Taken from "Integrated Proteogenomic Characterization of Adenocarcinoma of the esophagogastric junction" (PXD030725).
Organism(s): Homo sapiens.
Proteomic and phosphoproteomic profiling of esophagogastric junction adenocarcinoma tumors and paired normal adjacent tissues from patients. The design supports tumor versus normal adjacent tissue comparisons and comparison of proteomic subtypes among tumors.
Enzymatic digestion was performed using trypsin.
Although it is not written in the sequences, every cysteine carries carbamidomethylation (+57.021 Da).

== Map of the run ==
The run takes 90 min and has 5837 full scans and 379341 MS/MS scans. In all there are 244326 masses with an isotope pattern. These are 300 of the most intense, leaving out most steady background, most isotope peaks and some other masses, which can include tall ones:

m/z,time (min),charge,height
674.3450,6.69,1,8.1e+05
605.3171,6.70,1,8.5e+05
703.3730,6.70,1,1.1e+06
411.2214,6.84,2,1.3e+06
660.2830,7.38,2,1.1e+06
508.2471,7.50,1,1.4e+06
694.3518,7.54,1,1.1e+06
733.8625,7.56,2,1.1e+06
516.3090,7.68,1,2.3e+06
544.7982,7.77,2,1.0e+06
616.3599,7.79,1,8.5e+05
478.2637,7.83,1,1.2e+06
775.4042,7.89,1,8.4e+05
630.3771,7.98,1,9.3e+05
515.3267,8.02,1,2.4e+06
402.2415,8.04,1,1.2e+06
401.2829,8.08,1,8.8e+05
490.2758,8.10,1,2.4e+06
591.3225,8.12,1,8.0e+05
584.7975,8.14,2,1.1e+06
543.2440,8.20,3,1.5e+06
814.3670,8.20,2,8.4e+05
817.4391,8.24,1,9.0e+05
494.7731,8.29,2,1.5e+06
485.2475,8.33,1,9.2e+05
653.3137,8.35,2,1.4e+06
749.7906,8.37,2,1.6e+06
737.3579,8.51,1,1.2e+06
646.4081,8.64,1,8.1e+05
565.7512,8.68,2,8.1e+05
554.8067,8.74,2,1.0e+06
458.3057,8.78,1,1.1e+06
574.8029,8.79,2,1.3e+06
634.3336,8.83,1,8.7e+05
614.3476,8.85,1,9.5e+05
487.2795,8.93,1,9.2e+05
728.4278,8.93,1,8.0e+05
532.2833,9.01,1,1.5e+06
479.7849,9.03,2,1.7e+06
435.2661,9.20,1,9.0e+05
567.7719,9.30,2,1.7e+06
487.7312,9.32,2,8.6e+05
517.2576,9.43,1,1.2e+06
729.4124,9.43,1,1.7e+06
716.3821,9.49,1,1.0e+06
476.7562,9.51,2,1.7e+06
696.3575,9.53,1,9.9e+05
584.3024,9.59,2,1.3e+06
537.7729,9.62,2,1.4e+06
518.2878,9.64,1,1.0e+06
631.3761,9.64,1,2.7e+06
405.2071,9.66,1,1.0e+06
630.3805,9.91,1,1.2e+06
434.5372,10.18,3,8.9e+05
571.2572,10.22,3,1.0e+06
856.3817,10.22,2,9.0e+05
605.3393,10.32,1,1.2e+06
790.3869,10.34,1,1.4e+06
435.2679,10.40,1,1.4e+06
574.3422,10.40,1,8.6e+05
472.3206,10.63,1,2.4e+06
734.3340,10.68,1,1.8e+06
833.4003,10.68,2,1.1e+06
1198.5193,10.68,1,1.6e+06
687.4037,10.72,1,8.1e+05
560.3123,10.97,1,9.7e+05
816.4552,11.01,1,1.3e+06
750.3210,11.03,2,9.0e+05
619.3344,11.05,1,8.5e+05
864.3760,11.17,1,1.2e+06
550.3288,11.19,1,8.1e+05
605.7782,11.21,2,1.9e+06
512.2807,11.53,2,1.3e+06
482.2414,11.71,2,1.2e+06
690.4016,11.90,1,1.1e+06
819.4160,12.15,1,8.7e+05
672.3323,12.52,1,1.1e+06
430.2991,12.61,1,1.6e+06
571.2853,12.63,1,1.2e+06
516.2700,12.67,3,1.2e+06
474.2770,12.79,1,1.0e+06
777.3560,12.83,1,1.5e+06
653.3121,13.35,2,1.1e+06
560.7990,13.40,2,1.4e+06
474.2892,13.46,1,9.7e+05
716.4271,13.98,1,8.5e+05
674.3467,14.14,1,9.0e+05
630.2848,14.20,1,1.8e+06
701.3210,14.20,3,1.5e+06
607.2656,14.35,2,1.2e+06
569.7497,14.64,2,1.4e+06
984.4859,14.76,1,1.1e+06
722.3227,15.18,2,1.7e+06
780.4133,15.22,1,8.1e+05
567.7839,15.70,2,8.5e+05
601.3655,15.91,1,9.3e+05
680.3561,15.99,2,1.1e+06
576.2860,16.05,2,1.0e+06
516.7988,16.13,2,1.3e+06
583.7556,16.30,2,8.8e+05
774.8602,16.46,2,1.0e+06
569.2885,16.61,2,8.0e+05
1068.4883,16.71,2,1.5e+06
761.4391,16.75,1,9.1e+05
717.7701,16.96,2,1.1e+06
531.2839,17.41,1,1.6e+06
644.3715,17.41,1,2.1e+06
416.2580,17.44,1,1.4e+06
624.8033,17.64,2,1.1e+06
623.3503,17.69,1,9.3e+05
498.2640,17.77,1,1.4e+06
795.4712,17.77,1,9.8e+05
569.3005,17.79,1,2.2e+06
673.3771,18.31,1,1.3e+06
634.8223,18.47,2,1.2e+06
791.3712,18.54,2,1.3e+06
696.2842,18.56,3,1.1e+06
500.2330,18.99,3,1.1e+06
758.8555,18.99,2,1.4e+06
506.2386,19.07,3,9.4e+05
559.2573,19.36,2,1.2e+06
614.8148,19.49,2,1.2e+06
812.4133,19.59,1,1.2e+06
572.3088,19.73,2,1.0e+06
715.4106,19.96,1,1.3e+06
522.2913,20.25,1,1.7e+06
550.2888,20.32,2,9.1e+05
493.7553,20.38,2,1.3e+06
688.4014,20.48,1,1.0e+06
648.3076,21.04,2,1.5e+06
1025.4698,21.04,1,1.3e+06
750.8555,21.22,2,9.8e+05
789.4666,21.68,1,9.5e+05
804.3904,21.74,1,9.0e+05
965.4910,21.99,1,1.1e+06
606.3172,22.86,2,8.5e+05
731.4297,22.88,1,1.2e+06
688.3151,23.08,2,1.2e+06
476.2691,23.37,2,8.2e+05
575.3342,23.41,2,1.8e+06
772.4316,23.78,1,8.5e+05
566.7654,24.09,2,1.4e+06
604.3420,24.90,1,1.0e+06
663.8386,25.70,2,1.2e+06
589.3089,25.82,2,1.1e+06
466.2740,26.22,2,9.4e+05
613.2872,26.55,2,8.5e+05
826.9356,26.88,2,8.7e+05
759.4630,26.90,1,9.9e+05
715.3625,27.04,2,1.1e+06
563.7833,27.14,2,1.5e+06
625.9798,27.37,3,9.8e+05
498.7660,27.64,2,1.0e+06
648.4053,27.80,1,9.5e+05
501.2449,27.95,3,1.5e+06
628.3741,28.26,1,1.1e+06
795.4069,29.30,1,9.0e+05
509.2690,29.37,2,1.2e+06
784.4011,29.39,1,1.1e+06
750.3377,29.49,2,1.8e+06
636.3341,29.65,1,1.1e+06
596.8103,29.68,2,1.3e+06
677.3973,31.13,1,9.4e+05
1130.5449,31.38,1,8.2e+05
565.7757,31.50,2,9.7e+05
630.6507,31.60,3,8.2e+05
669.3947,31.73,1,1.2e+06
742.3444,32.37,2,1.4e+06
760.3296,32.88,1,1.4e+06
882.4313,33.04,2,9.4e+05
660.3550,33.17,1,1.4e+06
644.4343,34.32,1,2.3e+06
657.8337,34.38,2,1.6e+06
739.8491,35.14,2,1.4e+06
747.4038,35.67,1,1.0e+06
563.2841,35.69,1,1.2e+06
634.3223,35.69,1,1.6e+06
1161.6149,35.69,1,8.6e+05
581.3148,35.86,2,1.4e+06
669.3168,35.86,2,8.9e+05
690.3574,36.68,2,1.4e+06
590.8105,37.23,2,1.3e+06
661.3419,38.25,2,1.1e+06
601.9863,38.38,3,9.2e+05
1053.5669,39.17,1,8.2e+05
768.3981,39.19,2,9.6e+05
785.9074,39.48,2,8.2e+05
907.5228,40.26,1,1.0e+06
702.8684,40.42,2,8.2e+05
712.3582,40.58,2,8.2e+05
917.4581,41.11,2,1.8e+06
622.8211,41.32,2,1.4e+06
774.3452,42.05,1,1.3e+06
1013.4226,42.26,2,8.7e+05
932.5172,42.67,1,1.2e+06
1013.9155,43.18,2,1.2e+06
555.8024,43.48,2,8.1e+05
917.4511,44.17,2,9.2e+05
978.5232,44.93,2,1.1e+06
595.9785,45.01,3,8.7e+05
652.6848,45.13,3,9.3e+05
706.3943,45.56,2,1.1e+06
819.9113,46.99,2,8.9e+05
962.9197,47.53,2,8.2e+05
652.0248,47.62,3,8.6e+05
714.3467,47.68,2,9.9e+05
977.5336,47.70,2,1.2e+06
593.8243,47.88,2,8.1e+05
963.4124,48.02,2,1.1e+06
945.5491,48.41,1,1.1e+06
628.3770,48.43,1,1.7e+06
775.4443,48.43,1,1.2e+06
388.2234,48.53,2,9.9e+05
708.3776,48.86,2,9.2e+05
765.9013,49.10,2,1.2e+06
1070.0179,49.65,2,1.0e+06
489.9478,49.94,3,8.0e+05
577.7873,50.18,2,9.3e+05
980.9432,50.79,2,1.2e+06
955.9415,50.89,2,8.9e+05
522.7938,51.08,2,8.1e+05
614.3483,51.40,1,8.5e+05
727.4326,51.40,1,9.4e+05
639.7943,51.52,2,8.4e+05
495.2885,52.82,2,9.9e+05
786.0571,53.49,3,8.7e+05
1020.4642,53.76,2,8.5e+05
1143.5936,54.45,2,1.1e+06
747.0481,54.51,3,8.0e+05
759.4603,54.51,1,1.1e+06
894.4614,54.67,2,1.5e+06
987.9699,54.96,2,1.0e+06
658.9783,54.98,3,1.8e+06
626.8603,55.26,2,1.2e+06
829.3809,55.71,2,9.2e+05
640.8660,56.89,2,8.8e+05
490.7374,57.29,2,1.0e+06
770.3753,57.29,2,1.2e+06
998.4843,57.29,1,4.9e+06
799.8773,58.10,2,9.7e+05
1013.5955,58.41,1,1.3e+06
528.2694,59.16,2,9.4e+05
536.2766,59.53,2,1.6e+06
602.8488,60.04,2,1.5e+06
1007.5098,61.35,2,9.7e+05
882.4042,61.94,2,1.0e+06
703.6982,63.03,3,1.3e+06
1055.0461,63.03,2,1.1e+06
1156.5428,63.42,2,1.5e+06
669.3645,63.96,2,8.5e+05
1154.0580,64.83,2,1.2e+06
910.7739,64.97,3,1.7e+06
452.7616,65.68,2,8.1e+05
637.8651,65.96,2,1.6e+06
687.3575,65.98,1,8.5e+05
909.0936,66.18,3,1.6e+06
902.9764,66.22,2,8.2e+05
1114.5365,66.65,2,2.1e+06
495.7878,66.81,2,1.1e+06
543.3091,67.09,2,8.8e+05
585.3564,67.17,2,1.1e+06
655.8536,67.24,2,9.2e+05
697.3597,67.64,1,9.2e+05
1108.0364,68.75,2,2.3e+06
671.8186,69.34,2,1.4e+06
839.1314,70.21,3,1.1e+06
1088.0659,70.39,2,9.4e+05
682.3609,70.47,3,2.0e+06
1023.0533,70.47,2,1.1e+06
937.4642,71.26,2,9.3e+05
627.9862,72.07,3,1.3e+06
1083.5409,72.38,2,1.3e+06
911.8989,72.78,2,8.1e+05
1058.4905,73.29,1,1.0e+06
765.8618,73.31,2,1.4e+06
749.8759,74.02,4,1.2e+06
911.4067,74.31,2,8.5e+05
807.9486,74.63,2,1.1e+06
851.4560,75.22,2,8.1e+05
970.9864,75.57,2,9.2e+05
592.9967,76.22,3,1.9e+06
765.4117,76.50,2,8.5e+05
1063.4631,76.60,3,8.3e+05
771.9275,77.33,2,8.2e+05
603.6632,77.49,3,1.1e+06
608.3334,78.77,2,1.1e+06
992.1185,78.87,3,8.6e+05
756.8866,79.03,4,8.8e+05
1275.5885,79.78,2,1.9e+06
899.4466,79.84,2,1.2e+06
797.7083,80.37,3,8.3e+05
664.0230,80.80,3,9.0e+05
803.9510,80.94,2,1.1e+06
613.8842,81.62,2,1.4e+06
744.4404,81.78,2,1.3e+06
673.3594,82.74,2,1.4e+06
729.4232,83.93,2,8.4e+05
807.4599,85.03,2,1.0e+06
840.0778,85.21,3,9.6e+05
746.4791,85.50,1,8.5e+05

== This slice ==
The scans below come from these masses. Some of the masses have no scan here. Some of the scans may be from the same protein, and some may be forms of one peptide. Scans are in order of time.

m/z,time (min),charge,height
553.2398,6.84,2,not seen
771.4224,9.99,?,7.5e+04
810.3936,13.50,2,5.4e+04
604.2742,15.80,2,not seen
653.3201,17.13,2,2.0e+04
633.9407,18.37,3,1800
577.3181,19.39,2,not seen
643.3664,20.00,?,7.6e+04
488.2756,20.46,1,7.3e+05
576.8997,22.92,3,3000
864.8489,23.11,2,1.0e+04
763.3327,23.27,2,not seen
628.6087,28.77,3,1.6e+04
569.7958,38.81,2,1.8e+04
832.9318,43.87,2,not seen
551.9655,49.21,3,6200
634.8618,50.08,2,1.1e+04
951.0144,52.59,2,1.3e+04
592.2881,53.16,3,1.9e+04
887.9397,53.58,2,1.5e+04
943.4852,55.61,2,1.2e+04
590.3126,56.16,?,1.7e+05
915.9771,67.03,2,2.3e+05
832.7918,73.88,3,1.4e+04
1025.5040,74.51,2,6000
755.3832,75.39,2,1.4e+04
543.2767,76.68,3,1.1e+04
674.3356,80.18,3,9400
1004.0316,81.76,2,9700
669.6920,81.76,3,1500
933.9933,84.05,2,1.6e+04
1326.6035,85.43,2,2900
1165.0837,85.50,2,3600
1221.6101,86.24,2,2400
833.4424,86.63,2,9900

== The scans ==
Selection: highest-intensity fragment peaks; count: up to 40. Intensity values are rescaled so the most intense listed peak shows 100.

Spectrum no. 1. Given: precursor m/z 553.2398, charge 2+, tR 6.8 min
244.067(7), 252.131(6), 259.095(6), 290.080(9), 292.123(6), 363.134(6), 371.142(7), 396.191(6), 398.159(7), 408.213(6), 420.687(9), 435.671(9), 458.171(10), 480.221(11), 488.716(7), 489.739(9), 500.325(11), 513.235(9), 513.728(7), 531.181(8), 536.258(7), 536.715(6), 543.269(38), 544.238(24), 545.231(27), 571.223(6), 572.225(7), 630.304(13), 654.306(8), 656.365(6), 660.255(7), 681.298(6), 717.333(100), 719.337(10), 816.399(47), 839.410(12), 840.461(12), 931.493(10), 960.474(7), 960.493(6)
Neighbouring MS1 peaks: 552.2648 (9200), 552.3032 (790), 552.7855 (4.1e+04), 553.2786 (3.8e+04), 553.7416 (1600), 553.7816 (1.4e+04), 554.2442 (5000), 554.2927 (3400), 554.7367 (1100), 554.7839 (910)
Fragment annotation:
543.269 y4
630.304 y5
717.333 y6
816.399 y7
488.716 y8^2
290.080 b2
371.142 b3-H2O
458.171 b4-H2O
544.238 precursor-H2O^2
Proposed sequence: ECVSSHCVK
Confidence in the match: 0.99

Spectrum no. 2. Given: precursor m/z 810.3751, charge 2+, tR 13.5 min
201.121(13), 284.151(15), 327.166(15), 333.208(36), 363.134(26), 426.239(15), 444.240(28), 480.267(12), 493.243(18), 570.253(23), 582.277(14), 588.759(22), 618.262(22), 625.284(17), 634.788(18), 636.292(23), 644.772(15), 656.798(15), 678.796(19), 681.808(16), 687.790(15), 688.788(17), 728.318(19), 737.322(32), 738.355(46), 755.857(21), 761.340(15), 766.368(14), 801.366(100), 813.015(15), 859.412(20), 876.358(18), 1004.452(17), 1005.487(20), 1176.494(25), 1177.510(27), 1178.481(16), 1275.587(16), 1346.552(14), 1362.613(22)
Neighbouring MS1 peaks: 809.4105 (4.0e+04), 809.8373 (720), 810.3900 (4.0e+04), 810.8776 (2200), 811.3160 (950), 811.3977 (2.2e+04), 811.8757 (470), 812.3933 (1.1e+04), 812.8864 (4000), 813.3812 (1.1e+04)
Fragment annotation:
333.208 y3
493.243 y4
761.340 y6
876.358 y7
1004.452 y8
1176.494 y10
588.759 y10^2
1275.587 y11
1362.613 y12
681.808 y12^2
738.355 y13^2
444.240 b5
859.412 b9
687.790 b13^2
737.322 b14^2
327.166 b4-H2O
426.239 b5-H2O
678.796 b13-H2O^2
728.318 b14-H2O^2
801.366 precursor-H2O^2
201.121 int(SL)
Proposed sequence: GSLSVGDKDHMCSVK
Confidence in the match: 0.99

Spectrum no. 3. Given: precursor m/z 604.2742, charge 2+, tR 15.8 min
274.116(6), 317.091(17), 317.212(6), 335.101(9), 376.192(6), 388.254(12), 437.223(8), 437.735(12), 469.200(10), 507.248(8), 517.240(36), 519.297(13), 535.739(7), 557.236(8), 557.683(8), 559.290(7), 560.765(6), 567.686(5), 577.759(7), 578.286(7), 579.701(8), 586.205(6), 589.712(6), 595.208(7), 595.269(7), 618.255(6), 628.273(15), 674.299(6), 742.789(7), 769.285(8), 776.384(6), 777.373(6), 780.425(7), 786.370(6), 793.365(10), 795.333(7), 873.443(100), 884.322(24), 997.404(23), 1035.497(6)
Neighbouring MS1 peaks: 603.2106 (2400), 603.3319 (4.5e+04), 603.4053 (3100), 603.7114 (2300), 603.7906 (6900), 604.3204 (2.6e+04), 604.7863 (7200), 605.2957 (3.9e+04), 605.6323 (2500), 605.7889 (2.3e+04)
Fragment annotation:
317.212 y3
388.254 y4
519.297 y5
776.384 y7
873.443 y8
437.223 y8^2
517.240 y9^2
560.765 y10^2
335.101 b3
317.091 b3-H2O
595.269 precursor-H2O^2
557.236 int(PQEMA)
628.273 int(PQEMAA)
Proposed sequence: SSCPQEMAAVK
Confidence in the match: 0.99

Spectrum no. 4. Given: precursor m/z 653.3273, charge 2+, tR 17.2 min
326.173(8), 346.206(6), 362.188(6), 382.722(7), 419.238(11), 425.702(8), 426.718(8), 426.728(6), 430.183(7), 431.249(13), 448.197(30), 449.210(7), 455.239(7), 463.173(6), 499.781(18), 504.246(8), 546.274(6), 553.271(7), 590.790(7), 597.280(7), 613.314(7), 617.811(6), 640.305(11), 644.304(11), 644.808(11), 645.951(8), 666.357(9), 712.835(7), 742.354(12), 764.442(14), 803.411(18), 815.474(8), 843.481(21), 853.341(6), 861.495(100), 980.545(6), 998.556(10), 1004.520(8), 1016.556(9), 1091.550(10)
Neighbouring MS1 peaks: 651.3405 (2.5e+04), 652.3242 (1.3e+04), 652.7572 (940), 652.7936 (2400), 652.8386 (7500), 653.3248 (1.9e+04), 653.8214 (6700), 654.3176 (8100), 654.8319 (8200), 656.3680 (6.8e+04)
Fragment annotation:
553.271 y4
666.357 y5
803.411 y6
617.811 y11^2
640.305 b7
644.808 precursor-NH3^2
Proposed sequence: ASGSSIHLYNTR
Confidence in the match: 0.85

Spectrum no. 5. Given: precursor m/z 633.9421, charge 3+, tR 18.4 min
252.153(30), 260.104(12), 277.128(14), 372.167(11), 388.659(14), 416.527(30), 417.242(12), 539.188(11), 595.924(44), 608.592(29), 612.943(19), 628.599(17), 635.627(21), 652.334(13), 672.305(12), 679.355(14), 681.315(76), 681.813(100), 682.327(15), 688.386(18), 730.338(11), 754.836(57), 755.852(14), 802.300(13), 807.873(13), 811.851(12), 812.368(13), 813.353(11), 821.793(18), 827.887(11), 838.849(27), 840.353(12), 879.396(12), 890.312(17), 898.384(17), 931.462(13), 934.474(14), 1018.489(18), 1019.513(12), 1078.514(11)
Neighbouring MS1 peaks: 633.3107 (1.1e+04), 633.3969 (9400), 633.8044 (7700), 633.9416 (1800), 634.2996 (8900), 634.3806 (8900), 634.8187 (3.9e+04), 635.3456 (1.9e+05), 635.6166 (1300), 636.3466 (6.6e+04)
Fragment annotation:
1078.514 y10
681.315 y12^2
754.836 y13^2
811.851 y14^2
595.924 y15^3
539.188 b4
260.104 b2-H2O
372.167 int(WGAG)
681.813 y12^2 13C
Proposed sequence: NYNM(ox)PWGAGHNHCLGR
Confidence in the match: 0.90

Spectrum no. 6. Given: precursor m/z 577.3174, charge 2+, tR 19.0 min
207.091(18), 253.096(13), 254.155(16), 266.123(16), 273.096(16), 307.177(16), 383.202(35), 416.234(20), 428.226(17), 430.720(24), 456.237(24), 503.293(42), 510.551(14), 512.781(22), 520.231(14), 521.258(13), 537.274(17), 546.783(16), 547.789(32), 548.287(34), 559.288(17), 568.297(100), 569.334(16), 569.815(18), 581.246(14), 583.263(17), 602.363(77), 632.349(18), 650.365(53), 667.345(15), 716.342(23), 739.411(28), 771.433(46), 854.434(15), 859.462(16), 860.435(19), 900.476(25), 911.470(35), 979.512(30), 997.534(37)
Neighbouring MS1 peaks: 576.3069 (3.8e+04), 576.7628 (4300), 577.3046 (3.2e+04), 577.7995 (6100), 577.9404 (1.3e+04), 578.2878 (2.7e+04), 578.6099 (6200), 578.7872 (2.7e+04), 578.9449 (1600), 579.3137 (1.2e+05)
Fragment annotation:
771.433 y7
900.476 y8
997.534 y9
383.202 b3
537.274 b5
650.365 b6
979.512 b9
632.349 b6-H2O
Proposed sequence: RPEPGILTDR
Confidence in the match: 0.99

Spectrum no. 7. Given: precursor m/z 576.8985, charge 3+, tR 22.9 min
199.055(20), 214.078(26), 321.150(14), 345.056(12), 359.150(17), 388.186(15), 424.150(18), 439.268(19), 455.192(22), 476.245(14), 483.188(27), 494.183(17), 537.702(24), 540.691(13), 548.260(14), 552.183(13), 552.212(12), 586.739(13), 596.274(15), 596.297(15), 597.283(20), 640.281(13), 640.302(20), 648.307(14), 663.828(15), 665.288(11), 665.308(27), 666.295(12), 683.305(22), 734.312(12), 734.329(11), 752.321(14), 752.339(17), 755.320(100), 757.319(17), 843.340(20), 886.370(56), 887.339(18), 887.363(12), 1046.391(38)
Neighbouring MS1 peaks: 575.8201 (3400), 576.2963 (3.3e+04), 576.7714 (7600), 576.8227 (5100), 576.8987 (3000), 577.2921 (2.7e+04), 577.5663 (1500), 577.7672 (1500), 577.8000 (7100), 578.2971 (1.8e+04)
Fragment annotation:
640.302 y6
755.320 y7
886.370 y8
1046.391 y9
483.188 b5
596.274 b6
683.305 b7
843.340 b8
388.186 y4-H2O
665.308 b7-H2O
666.295 b7-NH3
Proposed sequence: SHSGNISCMDFSSN(deam)GK
Confidence in the match: 0.80

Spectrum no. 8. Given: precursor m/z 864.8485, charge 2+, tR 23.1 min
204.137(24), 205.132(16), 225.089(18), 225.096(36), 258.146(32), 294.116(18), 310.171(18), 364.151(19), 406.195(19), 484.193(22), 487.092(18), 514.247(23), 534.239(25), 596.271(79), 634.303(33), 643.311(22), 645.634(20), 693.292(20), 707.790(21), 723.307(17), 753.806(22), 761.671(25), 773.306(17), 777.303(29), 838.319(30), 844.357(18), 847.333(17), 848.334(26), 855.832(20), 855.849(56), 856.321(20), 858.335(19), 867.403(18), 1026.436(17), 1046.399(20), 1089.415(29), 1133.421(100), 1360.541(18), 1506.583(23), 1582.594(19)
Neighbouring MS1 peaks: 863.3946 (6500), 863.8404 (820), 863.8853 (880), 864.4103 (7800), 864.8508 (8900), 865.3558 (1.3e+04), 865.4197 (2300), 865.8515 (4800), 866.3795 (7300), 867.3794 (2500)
Fragment annotation:
204.137 y2
406.195 y4
1046.399 y9
1133.421 y10
1360.541 y12
225.096 b2
596.271 b6
1089.415 b10
1582.594 b15
294.116 b3-H2O
855.849 precursor-H2O^2
856.321 precursor-NH3^2
Proposed sequence: SHSGNISCMDFSSN(deam)GK
Confidence in the match: 0.90

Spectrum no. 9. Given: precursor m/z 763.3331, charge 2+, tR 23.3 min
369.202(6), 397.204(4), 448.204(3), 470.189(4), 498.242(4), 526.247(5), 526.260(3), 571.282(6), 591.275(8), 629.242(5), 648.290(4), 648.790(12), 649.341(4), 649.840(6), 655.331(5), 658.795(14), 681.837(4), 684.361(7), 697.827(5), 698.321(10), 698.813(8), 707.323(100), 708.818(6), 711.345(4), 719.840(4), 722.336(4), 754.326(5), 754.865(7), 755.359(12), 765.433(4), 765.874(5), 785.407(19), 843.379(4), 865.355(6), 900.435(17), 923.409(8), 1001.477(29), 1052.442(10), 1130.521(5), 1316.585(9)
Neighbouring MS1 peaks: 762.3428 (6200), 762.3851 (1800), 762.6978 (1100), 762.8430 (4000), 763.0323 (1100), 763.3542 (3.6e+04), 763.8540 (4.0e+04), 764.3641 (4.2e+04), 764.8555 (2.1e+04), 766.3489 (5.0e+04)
Fragment annotation:
923.409 y7
1052.442 y8
648.290 y10^2
865.355 b7
754.326 precursor-H2O^2
Proposed sequence: TEDKEFDDLEER
Confidence in the match: 0.90
Likely also present: IPGEETDTIQHMR, 2+, precursor 763.86. Ions: b5 526.247, y5 684.361, y6 785.407, b8 843.379, y7 900.435, y8 1001.477, y9 1130.521, y11 1316.585

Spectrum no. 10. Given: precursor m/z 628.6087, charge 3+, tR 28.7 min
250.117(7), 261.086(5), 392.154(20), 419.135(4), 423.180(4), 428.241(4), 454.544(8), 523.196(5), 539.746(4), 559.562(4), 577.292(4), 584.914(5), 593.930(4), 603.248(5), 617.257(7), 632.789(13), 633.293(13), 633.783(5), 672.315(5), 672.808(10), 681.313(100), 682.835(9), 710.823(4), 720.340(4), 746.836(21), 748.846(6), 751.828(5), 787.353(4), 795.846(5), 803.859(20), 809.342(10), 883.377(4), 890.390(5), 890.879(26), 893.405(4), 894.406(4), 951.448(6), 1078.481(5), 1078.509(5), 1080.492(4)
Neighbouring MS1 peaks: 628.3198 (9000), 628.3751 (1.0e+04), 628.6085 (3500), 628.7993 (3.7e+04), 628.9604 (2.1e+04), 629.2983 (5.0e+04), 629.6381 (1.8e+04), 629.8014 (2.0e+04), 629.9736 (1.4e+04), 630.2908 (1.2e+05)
Compared with scan 5, this peptide measures about 16.00 Da lighter. Shared peaks include scan 5's y10 and y12^2. Shifted by that mass, divided by the ion's charge: that scan's b4 to 523.196, y13^2 to 746.836, y14^2 to 803.859.
Fragment annotation:
893.405 y7
1078.509 y10
539.746 y10^2
632.789 y11^2
681.313 y12^2
746.836 y13^2
803.859 y14^2
392.154 b3
523.196 b4
672.808 y12-NH3^2
261.086 b2-NH3
250.117 a2
633.293 y11^2 13C
894.406 y7 13C
Proposed sequence: NYNMPWGAGHNHCLGR
Confidence in the match: 0.90

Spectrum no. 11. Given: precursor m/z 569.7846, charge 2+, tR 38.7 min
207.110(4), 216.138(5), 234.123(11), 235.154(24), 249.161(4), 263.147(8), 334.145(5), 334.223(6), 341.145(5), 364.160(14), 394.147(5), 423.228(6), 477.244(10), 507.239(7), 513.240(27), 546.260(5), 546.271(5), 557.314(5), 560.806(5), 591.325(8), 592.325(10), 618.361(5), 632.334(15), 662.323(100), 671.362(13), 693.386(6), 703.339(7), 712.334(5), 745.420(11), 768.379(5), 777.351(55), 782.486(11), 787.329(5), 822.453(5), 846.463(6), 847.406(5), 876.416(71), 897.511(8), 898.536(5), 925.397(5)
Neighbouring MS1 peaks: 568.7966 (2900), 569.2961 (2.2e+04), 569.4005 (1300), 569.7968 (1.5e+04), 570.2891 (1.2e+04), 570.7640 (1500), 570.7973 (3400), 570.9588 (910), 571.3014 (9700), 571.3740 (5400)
Fragment annotation: no assignments
Proposed sequence: none found

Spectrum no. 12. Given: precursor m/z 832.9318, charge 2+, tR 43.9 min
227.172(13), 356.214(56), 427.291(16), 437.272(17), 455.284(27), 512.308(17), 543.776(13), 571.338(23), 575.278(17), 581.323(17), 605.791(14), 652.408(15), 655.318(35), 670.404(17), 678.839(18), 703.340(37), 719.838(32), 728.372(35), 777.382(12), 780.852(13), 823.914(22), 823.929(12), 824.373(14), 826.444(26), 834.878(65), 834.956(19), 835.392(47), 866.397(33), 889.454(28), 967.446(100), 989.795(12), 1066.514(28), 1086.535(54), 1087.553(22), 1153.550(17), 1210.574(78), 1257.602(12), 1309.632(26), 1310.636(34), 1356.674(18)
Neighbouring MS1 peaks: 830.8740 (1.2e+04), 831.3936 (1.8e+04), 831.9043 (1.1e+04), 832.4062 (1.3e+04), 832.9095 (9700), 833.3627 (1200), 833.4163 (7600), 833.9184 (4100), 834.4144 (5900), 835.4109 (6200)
Fragment annotation:
575.278 y5
703.340 y6
866.397 y7
967.446 y8
1066.514 y9
1153.550 y10
1210.574 y11
605.791 y11^2
1309.632 y12
655.318 y12^2
719.838 y13^2
227.172 b2
356.214 b3
455.284 b4
512.308 b5
437.272 b4-H2O
581.323 b6-H2O
427.291 a4
823.929 precursor-H2O^2
1310.636 y12 13C
Proposed sequence: LLEVGSVTYQEEAAR
Confidence in the match: 0.99

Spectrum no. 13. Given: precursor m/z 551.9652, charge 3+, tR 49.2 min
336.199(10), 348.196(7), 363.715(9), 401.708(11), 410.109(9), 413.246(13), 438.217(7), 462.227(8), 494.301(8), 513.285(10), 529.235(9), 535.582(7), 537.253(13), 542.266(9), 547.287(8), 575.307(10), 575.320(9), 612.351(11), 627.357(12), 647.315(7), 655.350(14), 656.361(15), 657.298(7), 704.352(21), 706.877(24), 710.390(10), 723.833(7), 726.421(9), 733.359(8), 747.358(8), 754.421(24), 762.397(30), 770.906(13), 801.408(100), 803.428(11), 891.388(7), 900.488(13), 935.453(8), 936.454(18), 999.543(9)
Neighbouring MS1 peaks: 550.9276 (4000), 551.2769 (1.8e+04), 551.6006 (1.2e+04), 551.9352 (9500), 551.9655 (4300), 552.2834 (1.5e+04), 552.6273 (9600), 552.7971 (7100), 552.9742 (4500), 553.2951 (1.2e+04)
Fragment annotation:
704.352 y6
801.408 y7
999.543 y9
706.877 y12^2
770.906 y13^2
655.350 b5
754.421 b6
762.397 y13-NH3^2
627.357 a5
726.421 a6
336.199 int(HVV)
542.266 int(QLYH)
Proposed sequence: LQLYHVVPSAEELR
Confidence in the match: 0.90

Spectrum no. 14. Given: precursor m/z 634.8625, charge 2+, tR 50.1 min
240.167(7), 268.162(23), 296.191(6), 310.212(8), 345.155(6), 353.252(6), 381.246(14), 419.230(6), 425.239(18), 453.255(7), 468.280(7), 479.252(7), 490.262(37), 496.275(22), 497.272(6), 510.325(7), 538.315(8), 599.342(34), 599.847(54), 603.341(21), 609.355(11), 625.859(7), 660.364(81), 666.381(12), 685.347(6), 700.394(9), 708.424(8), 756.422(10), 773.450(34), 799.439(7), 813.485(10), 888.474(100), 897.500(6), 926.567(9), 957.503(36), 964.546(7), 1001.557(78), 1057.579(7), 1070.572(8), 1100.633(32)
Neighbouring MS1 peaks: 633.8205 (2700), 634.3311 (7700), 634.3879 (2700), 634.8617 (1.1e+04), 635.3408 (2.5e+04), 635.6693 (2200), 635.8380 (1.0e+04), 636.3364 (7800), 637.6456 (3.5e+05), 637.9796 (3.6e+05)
Fragment annotation:
419.230 y4
490.262 y5
603.341 y6
660.364 y7
773.450 y8
888.474 y9
1001.557 y10
1100.633 y11
599.342 y12^2
268.162 b3
381.246 b4
496.275 b5
609.355 b6
666.381 b7
964.546 b10
756.422 y8-NH3
240.167 a3
353.252 a4
468.280 a5
625.859 precursor-H2O^2
310.212 int(PVI)
425.239 int(PVID)
Proposed sequence: APVIDIGIANTGK
Confidence in the match: 0.99
Likely also present: NVMILTNPVAAK, 2+, precursor 635.86. Ions: b3 345.155, y7 700.394, y8 813.485, y9 926.567

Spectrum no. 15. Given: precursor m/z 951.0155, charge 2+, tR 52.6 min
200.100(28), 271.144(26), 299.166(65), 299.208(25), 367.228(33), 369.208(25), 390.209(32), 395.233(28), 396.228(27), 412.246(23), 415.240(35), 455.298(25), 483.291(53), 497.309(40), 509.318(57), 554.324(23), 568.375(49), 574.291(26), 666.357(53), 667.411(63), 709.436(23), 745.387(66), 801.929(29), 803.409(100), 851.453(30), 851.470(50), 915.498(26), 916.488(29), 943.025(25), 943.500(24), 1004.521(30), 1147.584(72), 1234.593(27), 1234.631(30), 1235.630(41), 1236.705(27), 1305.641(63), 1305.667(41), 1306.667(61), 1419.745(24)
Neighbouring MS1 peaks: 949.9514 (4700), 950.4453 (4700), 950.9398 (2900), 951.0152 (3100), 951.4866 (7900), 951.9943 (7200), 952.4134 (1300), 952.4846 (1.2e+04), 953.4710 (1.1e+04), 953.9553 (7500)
Relative to scan 4, this peptide measures about 595.38 Da heavier. The peaks in common include scan 4's y5 and y6. Moved by the same mass, divided by the ion's charge: scan 4's y11^2 to 915.498 (y17^2 here).
Fragment annotation:
390.209 y3
666.357 y5
803.409 y6
916.488 y7
1147.584 y10
574.291 y10^2
1234.631 y11
1305.667 y12
745.387 y14^2
801.929 y15^2
851.470 y16^2
915.498 y17^2
200.100 b2
299.166 b3
483.291 b5
667.411 b7
395.233 b4-NH3
455.298 a5
1235.630 y11 13C
1306.667 y12 13C
Proposed sequence: AQVLALASGSSIHLYNTR
Confidence in the match: 0.99

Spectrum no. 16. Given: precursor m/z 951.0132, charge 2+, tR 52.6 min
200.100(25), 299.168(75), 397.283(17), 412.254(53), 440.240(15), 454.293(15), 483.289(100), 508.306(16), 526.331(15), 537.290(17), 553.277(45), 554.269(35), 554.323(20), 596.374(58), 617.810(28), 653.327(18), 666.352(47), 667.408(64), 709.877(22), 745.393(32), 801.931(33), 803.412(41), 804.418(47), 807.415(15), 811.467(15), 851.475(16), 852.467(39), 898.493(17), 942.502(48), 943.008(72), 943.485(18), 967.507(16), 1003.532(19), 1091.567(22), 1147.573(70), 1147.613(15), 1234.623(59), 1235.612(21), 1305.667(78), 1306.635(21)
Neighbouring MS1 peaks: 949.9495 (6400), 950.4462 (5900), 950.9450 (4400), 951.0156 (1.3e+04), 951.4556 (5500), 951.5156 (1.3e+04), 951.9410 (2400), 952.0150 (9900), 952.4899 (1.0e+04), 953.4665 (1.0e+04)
The same precursor as scan 15 and at about the same time. Recurring here: scan 15's y5, y6, y10, y11, y12, y14^2, y15^2 and y16^2.
Fragment annotation:
553.277 y4
666.352 y5
803.412 y6
1003.532 y8
1147.573 y10
1234.623 y11
617.810 y11^2
1305.667 y12
653.327 y12^2
709.877 y13^2
745.393 y14^2
801.931 y15^2
851.475 y16^2
200.100 b2
299.168 b3
412.254 b4
483.289 b5
596.374 b6
667.408 b7
811.467 b9
898.493 b10
967.507 b11-H2O
804.418 b16-H2O^2
942.502 precursor-NH3^2
397.283 int(VLAL)
943.008 precursor-NH3^2 13C
Proposed sequence: AQVLALASGSSIHLYNTR
Confidence in the match: 0.99

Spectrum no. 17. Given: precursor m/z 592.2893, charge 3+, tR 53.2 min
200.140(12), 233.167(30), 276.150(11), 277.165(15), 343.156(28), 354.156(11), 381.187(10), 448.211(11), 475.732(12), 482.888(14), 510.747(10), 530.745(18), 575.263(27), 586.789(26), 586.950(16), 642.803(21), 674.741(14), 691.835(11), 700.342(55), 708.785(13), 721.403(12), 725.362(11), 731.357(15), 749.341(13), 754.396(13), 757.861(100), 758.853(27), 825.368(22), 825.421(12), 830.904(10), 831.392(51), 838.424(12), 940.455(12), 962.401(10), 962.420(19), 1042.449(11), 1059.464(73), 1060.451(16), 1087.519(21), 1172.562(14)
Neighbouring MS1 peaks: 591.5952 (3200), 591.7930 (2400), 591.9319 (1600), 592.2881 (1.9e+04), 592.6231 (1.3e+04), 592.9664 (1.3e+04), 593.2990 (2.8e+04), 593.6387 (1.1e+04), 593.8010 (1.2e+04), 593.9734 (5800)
Fragment annotation:
575.263 y5
825.368 y7
962.420 y8
1059.464 y9
1172.562 y10
586.789 y10^2
700.342 y12^2
757.861 y13^2
831.392 y14^2
1042.449 y9-NH3
691.835 y12-NH3^2
749.341 y13-NH3^2
233.167 a2
Proposed sequence: IFDVQLPHYSPSDEK
Confidence in the match: 0.99

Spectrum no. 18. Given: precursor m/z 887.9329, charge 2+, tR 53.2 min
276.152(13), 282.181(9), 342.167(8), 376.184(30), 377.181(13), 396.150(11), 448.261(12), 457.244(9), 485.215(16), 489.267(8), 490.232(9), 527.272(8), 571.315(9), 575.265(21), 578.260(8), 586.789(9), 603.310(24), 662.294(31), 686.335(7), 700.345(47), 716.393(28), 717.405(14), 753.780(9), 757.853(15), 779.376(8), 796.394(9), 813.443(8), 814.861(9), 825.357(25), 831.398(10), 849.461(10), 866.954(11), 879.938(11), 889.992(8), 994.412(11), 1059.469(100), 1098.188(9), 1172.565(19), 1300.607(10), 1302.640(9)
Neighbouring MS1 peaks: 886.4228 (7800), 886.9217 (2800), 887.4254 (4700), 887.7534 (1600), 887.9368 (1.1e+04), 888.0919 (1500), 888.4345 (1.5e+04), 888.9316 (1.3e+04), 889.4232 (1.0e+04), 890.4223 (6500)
Same neutral mass as scan 17, at another charge and at about the same time. The peaks in common include that scan's y5, y7, y9, y10, y12^2, y13^2 and y14^2.
Fragment annotation:
276.152 y2
575.265 y5
662.294 y6
825.357 y7
1059.469 y9
1172.565 y10
1300.607 y11
700.345 y12^2
757.853 y13^2
831.398 y14^2
376.184 b3
603.310 b5
716.393 b6
813.443 b7
578.260 y10-NH3^2
457.244 b4-H2O
485.215 int(PHYS)
Proposed sequence: IFDVQLPHYSPSDEK
Confidence in the match: 0.99

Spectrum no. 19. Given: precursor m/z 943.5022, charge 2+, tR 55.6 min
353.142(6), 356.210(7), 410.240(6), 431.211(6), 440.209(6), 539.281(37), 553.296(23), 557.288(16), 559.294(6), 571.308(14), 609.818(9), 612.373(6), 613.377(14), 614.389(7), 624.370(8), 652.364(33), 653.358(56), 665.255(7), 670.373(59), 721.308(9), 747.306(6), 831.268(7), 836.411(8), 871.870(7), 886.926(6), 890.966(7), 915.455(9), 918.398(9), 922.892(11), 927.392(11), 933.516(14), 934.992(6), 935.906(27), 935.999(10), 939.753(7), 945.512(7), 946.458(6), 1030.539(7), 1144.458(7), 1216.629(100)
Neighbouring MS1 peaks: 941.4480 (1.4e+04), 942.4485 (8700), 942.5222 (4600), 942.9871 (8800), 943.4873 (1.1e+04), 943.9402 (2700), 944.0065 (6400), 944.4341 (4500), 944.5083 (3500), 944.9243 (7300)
Fragment annotation:
612.373 y5
933.516 y8
1216.629 y11
571.308 b5
670.373 b6
553.296 b5-H2O
652.364 b6-H2O
653.358 b6-NH3
934.992 precursor-NH3^2
Proposed sequence: ILENTVPDASAYPVLQR
Confidence in the match: 0.90

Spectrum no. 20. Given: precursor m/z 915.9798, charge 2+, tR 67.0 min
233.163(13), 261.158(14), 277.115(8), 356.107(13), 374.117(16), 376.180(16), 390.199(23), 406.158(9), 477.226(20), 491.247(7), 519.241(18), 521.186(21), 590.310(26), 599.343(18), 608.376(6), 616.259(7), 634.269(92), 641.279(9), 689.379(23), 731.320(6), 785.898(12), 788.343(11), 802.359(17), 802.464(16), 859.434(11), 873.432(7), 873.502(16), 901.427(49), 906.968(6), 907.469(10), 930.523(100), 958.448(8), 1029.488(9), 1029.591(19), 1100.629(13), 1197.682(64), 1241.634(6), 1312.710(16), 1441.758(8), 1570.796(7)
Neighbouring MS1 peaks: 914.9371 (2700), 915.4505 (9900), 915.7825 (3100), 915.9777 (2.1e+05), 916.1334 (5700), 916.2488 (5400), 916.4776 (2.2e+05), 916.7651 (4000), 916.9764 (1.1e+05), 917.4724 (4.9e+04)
Fragment annotation:
477.226 y5
590.310 y6
873.502 y9
1570.796 y15
785.898 y15^2
261.158 b2
390.199 b3
958.448 b8
1241.634 b11
1441.758 b13
233.163 a2
906.968 precursor-H2O^2
907.469 precursor-NH3^2
Proposed sequence: FLEPWLGDGLLLSAGDK
Confidence in the match: 0.80

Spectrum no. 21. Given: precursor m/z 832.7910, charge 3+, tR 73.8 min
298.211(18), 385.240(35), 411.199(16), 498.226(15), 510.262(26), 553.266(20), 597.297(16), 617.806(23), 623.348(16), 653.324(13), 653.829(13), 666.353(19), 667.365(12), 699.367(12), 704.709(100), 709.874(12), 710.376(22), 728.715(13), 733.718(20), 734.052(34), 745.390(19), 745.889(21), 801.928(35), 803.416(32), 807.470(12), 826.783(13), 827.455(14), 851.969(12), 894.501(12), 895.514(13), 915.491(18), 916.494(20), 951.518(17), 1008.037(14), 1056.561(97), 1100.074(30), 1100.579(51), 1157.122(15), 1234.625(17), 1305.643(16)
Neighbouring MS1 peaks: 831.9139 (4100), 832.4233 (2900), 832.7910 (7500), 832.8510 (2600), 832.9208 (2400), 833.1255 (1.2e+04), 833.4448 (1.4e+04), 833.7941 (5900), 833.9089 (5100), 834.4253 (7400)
Against scan 15, the neutral mass is about 595.33 Da heavier. Recurring here: that scan's y5, y6, y7, y11, y12, y14^2, y15^2 and y17^2. Moved by the same mass: scan 15's b3 to 894.501 (b9 here).
Fragment annotation:
553.266 y4
666.353 y5
803.416 y6
916.494 y7
1234.625 y11
617.806 y11^2
1305.643 y12
653.324 y12^2
709.874 y13^2
745.390 y14^2
801.928 y15^2
915.491 y17^2
1008.037 y19^2
1056.561 y20^2
1100.074 y21^2
733.718 y21^3
298.211 b3
385.240 b4
667.365 b7
894.501 b9
826.783 precursor-H2O^3
411.199 int(PNAQ)
510.262 int(PNAQV)
623.348 int(PNAQVL)
653.829 y12^2 13C
734.052 y21^3 13C
745.889 y14^2 13C
1100.579 y21^2 13C
Proposed sequence: LALSPNAQVLALASGSSIHLYNTR
Confidence in the match: 0.99

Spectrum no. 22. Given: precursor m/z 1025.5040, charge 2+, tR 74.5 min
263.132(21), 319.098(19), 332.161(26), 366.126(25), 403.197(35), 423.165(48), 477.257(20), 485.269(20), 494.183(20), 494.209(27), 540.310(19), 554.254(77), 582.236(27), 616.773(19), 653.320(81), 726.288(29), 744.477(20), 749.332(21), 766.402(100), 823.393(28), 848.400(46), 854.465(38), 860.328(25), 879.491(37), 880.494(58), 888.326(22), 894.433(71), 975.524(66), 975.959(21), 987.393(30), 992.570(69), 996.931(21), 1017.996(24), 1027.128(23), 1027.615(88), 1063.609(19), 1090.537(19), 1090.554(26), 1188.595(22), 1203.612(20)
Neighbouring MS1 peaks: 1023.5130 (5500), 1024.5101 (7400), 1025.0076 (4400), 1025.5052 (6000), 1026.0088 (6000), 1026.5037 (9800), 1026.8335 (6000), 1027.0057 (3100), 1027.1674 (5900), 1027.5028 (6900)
Fragment annotation:
554.254 y4
653.320 y5
766.402 y6
879.491 y7
992.570 y8
1063.609 y9
894.433 y15^2
975.959 y16^2
423.165 b3
494.209 b4
987.393 b8
726.288 b6-H2O
366.126 int(SYD)
494.183 int(SYDQ)
Proposed sequence: VYCASYDQALLLVDTYR
Confidence in the match: 0.99

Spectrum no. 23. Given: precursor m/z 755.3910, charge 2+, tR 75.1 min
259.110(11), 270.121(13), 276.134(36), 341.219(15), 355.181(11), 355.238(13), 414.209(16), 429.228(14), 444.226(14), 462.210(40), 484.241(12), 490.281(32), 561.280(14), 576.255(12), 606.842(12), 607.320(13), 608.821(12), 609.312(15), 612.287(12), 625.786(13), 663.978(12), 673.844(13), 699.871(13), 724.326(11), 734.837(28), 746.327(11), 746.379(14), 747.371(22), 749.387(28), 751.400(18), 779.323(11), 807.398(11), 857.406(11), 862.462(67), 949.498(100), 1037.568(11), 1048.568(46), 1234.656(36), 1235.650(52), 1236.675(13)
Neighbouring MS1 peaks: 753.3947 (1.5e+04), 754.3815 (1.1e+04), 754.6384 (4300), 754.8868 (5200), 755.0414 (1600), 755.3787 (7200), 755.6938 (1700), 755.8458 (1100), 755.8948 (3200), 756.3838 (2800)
Fragment annotation:
490.281 y4
749.387 y6
862.462 y7
949.498 y8
1048.568 y9
1234.656 y10
276.134 b2
462.210 b3
561.280 b4
608.821 y10-H2O^2
609.312 y10-NH3^2
259.110 b2-NH3
746.379 precursor-H2O^2
1235.650 y10 13C
Proposed sequence: FQWVSLCVTELK
Confidence in the match: 0.99

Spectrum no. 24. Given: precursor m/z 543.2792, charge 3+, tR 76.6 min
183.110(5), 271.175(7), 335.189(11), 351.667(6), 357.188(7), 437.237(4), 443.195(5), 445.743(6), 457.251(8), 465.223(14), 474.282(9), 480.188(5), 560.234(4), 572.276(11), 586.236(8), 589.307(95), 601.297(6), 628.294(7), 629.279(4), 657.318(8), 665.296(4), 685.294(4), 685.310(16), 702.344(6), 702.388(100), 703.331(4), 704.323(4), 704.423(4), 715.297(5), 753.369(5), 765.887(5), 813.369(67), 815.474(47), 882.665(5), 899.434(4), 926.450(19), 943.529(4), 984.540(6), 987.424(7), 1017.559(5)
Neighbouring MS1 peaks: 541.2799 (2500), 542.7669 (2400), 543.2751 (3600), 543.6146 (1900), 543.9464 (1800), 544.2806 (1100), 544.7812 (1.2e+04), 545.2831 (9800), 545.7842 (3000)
Fragment annotation:
474.282 y3
589.307 y4
702.388 y5
815.474 y6
943.529 y7
765.887 y12^2
465.223 b4
628.294 b5
685.310 b6
813.369 b7
926.450 b8
271.175 y2-NH3
457.251 y3-NH3
572.276 y4-NH3
657.318 a6
480.188 int(MYGQ)
Proposed sequence: PHVMYGQLLDWLR
Confidence in the match: 0.99

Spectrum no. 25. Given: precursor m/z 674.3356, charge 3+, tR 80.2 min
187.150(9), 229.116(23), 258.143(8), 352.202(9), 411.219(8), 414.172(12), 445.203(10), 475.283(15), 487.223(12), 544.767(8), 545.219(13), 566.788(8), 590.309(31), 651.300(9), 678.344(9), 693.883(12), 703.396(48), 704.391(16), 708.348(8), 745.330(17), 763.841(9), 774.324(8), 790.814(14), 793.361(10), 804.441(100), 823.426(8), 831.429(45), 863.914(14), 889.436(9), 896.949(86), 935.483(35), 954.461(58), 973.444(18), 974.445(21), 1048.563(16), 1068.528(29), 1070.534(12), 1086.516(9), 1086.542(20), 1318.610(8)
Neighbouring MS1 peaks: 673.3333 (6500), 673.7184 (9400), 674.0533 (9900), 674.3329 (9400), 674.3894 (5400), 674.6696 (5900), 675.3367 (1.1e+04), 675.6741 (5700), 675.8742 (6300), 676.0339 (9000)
Fragment annotation:
475.283 y4
590.309 y5
703.396 y6
352.202 y6^2
804.441 y7
935.483 y8
1048.563 y9
831.429 y14^2
896.949 y15^2
954.461 y16^2
229.116 b2
973.444 b8
487.223 b8^2
1086.516 b9
1318.610 b11
258.143 y2-NH3
414.172 int(FEH)
545.219 int(MFEH)
974.445 b8 13C
Proposed sequence: LDMFEHISLMTLDSLQK
Confidence in the match: 0.99

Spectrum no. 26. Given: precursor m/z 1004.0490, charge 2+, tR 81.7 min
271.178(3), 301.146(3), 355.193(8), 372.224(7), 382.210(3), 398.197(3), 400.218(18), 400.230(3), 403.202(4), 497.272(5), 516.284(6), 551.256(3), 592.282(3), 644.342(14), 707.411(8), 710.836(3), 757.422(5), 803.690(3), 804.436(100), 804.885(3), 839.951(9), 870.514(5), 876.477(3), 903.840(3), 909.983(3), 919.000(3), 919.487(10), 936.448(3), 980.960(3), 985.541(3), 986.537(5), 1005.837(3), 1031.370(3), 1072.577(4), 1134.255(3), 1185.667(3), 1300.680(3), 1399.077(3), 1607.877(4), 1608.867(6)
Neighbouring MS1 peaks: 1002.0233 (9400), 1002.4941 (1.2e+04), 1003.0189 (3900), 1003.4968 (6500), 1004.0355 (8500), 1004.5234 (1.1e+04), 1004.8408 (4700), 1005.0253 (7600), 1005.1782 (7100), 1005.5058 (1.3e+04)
Fragment annotation:
403.202 y3
516.284 y4
644.342 y5
757.422 y6
870.514 y7
985.541 y8
1072.577 y9
1185.667 y10
1300.680 y11
1607.877 y14
804.436 y14^2
839.951 y15^2
919.000 y17^2
400.218 b5
497.272 b6
707.411 b8
909.983 y17-H2O^2
382.210 b5-H2O
372.224 a5
1608.867 y14 13C
Proposed sequence: VASAAPPLDLSDLLQLNNR
Confidence in the match: 0.99

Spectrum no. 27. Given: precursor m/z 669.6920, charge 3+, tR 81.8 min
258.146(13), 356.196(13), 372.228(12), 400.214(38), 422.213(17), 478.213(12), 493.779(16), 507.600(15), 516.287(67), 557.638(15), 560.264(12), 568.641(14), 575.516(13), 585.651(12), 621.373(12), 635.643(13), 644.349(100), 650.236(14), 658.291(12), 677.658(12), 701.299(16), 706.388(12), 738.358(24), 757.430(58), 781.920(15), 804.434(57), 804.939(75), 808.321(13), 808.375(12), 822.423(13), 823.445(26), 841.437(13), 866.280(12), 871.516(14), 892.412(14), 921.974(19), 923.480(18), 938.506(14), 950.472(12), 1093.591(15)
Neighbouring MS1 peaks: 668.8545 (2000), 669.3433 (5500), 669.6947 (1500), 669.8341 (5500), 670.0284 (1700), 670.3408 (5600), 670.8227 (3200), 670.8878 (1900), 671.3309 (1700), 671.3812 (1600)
The same neutral mass as scan 26, at another charge and at about the same time. Recurring here: that scan's b5, y4, y5, y6 and y14^2.
Fragment annotation:
516.287 y4
644.349 y5
757.430 y6
804.434 y14^2
258.146 b3
400.214 b5
822.423 b9
804.939 y14^2 13C
Proposed sequence: VASAAPPLDLSDLLQLNNR
Confidence in the match: 0.90

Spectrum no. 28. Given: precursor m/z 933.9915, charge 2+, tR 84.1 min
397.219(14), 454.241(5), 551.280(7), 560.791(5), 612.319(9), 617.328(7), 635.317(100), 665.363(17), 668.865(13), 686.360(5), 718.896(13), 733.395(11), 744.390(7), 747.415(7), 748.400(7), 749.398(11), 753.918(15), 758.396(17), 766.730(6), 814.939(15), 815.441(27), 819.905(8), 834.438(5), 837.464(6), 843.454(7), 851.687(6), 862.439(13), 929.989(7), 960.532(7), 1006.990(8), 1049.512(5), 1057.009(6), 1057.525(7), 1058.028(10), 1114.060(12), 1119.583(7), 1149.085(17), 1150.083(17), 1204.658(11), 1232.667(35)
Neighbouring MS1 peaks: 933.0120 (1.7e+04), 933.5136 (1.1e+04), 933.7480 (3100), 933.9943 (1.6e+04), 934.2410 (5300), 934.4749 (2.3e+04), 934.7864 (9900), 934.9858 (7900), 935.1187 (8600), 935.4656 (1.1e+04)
Fragment annotation:
635.317 y5
748.400 y6
747.415 b7
862.439 b8
1119.583 b11
1232.667 b12
665.363 b13^2
758.396 b14^2
814.939 b15^2
843.454 b16^2
551.280 b11-H2O^2
749.398 b14-H2O^2
834.438 b16-H2O^2
454.241 int(PWLG)
815.441 b15^2 13C
Proposed sequence: RPGEPPLDLGSIPWLGY
Confidence in the match: 0.99

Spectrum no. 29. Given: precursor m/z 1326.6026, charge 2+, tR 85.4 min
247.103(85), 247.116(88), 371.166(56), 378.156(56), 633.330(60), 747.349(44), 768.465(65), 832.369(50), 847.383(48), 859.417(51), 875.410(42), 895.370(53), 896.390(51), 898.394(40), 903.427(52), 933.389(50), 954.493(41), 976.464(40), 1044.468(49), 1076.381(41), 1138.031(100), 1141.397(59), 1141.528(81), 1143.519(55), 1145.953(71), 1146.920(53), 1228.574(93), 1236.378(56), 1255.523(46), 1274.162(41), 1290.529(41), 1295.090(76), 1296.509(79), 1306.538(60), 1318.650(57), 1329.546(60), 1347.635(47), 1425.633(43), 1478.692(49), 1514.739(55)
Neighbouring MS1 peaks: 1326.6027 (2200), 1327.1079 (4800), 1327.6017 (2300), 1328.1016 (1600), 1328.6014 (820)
Fragment annotation:
1044.468 y10
1141.528 y11
1228.574 y12
1138.031 y21^2
378.156 b3
895.370 b7
Proposed sequence: MVM(ox)PSWFDLMGLSPDAPEDEAGIK
Confidence in the match: 0.30
Lower-ranked matches: M(ox)VMPSWFDLMGLSPDAPEDEAGIK (prob. 0.25)

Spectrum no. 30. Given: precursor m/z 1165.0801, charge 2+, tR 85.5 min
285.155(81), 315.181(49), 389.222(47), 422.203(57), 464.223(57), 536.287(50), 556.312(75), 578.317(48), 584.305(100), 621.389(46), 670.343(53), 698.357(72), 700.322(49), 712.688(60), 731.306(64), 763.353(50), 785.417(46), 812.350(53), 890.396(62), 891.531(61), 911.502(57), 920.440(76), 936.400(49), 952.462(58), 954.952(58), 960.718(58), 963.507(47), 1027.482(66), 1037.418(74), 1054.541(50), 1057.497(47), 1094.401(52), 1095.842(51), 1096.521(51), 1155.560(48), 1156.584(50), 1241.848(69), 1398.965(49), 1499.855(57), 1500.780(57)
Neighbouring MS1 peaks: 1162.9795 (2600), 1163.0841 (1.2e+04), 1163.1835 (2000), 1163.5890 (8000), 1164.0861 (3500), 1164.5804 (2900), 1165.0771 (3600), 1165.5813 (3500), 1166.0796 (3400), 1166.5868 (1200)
Fragment annotation:
1500.780 y13
285.155 b3
584.305 b6
698.357 b7
1057.497 b10
315.181 y2-H2O
812.350 b8-NH3
1096.521 b11-H2O
556.312 a6
1156.584 precursor-NH3^2
Proposed sequence: GQVIDANMVEGTAYLSSFLWK
Confidence in the match: 0.90

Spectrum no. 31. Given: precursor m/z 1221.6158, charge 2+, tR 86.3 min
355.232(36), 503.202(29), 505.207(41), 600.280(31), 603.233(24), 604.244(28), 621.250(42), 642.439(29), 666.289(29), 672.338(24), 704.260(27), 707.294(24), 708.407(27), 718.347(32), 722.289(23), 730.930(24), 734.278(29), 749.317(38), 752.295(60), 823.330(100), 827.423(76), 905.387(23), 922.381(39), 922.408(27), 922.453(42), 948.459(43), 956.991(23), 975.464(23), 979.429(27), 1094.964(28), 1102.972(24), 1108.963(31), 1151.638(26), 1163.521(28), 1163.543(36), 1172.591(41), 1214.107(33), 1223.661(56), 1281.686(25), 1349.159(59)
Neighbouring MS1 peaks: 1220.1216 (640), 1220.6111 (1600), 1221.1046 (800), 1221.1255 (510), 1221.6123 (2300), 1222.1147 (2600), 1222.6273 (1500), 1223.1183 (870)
Fragment annotation:
621.250 b6
752.295 b7
823.330 b8
922.408 b9
979.429 b10
1163.543 b12
603.233 b6-H2O
734.278 b7-H2O
Proposed sequence: TADGEFMAVGAIEPQFYELLIK
Confidence in the match: 0.90

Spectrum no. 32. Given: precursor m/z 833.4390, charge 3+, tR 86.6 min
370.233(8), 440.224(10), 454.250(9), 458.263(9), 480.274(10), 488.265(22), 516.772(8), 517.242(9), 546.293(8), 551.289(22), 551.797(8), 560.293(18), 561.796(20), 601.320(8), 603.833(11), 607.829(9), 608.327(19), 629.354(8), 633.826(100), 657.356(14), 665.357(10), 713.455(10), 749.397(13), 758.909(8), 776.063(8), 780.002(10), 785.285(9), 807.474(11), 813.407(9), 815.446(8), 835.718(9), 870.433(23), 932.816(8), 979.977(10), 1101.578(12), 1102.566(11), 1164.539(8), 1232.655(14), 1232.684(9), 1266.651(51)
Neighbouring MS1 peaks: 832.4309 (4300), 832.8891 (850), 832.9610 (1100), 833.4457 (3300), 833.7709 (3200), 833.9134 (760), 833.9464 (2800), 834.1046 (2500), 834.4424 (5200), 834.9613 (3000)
Relative to scan 28, the neutral mass is about 631.33 Da heavier. Recurring here: scan 28's b12 and b13^2. Moved by the same mass: scan 28's y5 to 1266.651 (y11 here).
Fragment annotation:
813.407 y7
870.433 y8
1266.651 y11
633.826 y11^2
440.224 b4
488.265 b9^2
516.772 b10^2
560.293 b11^2
1232.655 b12
665.357 b13^2
1101.578 b11-H2O
1102.566 b11-NH3
551.289 b11-H2O^2
607.829 b12-H2O^2
608.327 b12-NH3^2
749.397 b14-H2O^2
Proposed sequence: RPGEPPLDLGSIPWLGYALDFGK
Confidence in the match: 0.90

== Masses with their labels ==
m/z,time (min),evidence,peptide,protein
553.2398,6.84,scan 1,ECVSSHCVK,SH3D19
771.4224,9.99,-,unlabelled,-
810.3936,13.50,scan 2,GSLSVGDKDHMCSVK,PTGIS
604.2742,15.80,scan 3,SSCPQEMAAVK,LYPLA2
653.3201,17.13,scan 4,ASGSSIHLYNTR,TBL2
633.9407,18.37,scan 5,NYNM(ox)PWGAGHNHCLGR,PTGIS
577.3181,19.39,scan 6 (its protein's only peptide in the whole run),RPEPGILTDR,CYB561A3 (rests on one peptide)
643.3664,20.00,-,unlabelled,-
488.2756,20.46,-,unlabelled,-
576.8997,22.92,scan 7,SHSGNISCMDFSSN(deam)GK (uncertain),"TBL2, if the peptide is right"
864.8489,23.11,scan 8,SHSGNISCMDFSSN(deam)GK,TBL2
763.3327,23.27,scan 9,TEDKEFDDLEER,ARHGEF37
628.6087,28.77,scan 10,NYNMPWGAGHNHCLGR,PTGIS
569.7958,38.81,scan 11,unlabelled,-
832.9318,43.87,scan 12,LLEVGSVTYQEEAAR,ARHGEF37
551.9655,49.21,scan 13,LQLYHVVPSAEELR,ARHGEF37
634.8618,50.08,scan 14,APVIDIGIANTGK,TBL2
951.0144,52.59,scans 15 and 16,AQVLALASGSSIHLYNTR,TBL2
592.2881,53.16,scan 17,IFDVQLPHYSPSDEK,PTGIS
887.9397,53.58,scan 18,IFDVQLPHYSPSDEK,PTGIS
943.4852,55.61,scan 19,ILENTVPDASAYPVLQR,ARHGEF37
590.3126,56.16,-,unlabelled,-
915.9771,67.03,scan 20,FLEPWLGDGLLLSAGDK (uncertain),"CYP4F2, if the peptide is right"
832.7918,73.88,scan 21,LALSPNAQVLALASGSSIHLYNTR,TBL2
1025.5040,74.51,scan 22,VYCASYDQALLLVDTYR,ARHGEF37
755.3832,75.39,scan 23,FQWVSLCVTELK,ARHGEF37
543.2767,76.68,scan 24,PHVMYGQLLDWLR,RNF121
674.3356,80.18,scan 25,LDMFEHISLMTLDSLQK,CYP4F2 (or a close relative)
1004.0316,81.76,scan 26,VASAAPPLDLSDLLQLNNR,INPP5K
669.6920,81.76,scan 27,VASAAPPLDLSDLLQLNNR,INPP5K
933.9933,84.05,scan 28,RPGEPPLDLGSIPWLGY,PTGIS
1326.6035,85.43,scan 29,MVM(ox)PSWFDLMGLSPDAPEDEAGIK (only a guess),"LYPLA2, if the peptide is right"
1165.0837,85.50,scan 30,GQVIDANMVEGTAYLSSFLWK,AMACR
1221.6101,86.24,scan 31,TADGEFMAVGAIEPQFYELLIK,AMACR
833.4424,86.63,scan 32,RPGEPPLDLGSIPWLGYALDFGK,PTGIS

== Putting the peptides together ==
- Scans 2, 5, 10, 17, 18, 28 and 32: 5 peptides of Prostacyclin synthase (PTGIS, Q16647). These scans cover residues 26-48, 107-121, 220-234 and 429-444 of its 500 residues.
- Scans 4, 8, 14, 15, 16 and 21: 5 peptides of Transducin beta-like protein 2 (TBL2, Q9Y4P3). These scans cover residues 88-103, 189-201 and 337-360 of its 447 residues. Scan 7 may belong here too.
- Scans 9, 12, 13, 19, 22 and 23: 6 peptides of Rho guanine nucleotide exchange factor 37 (ARHGEF37, A1IGU5). These scans cover residues 120-136, 182-198, 264-287, 378-392 and 564-577 of its 675 residues.
- Scans 30 and 31: 2 peptides of Alpha-methylacyl-CoA racemase (AMACR, Q9UHK6). These scans cover residues 177-197 and 225-246 of its 382 residues.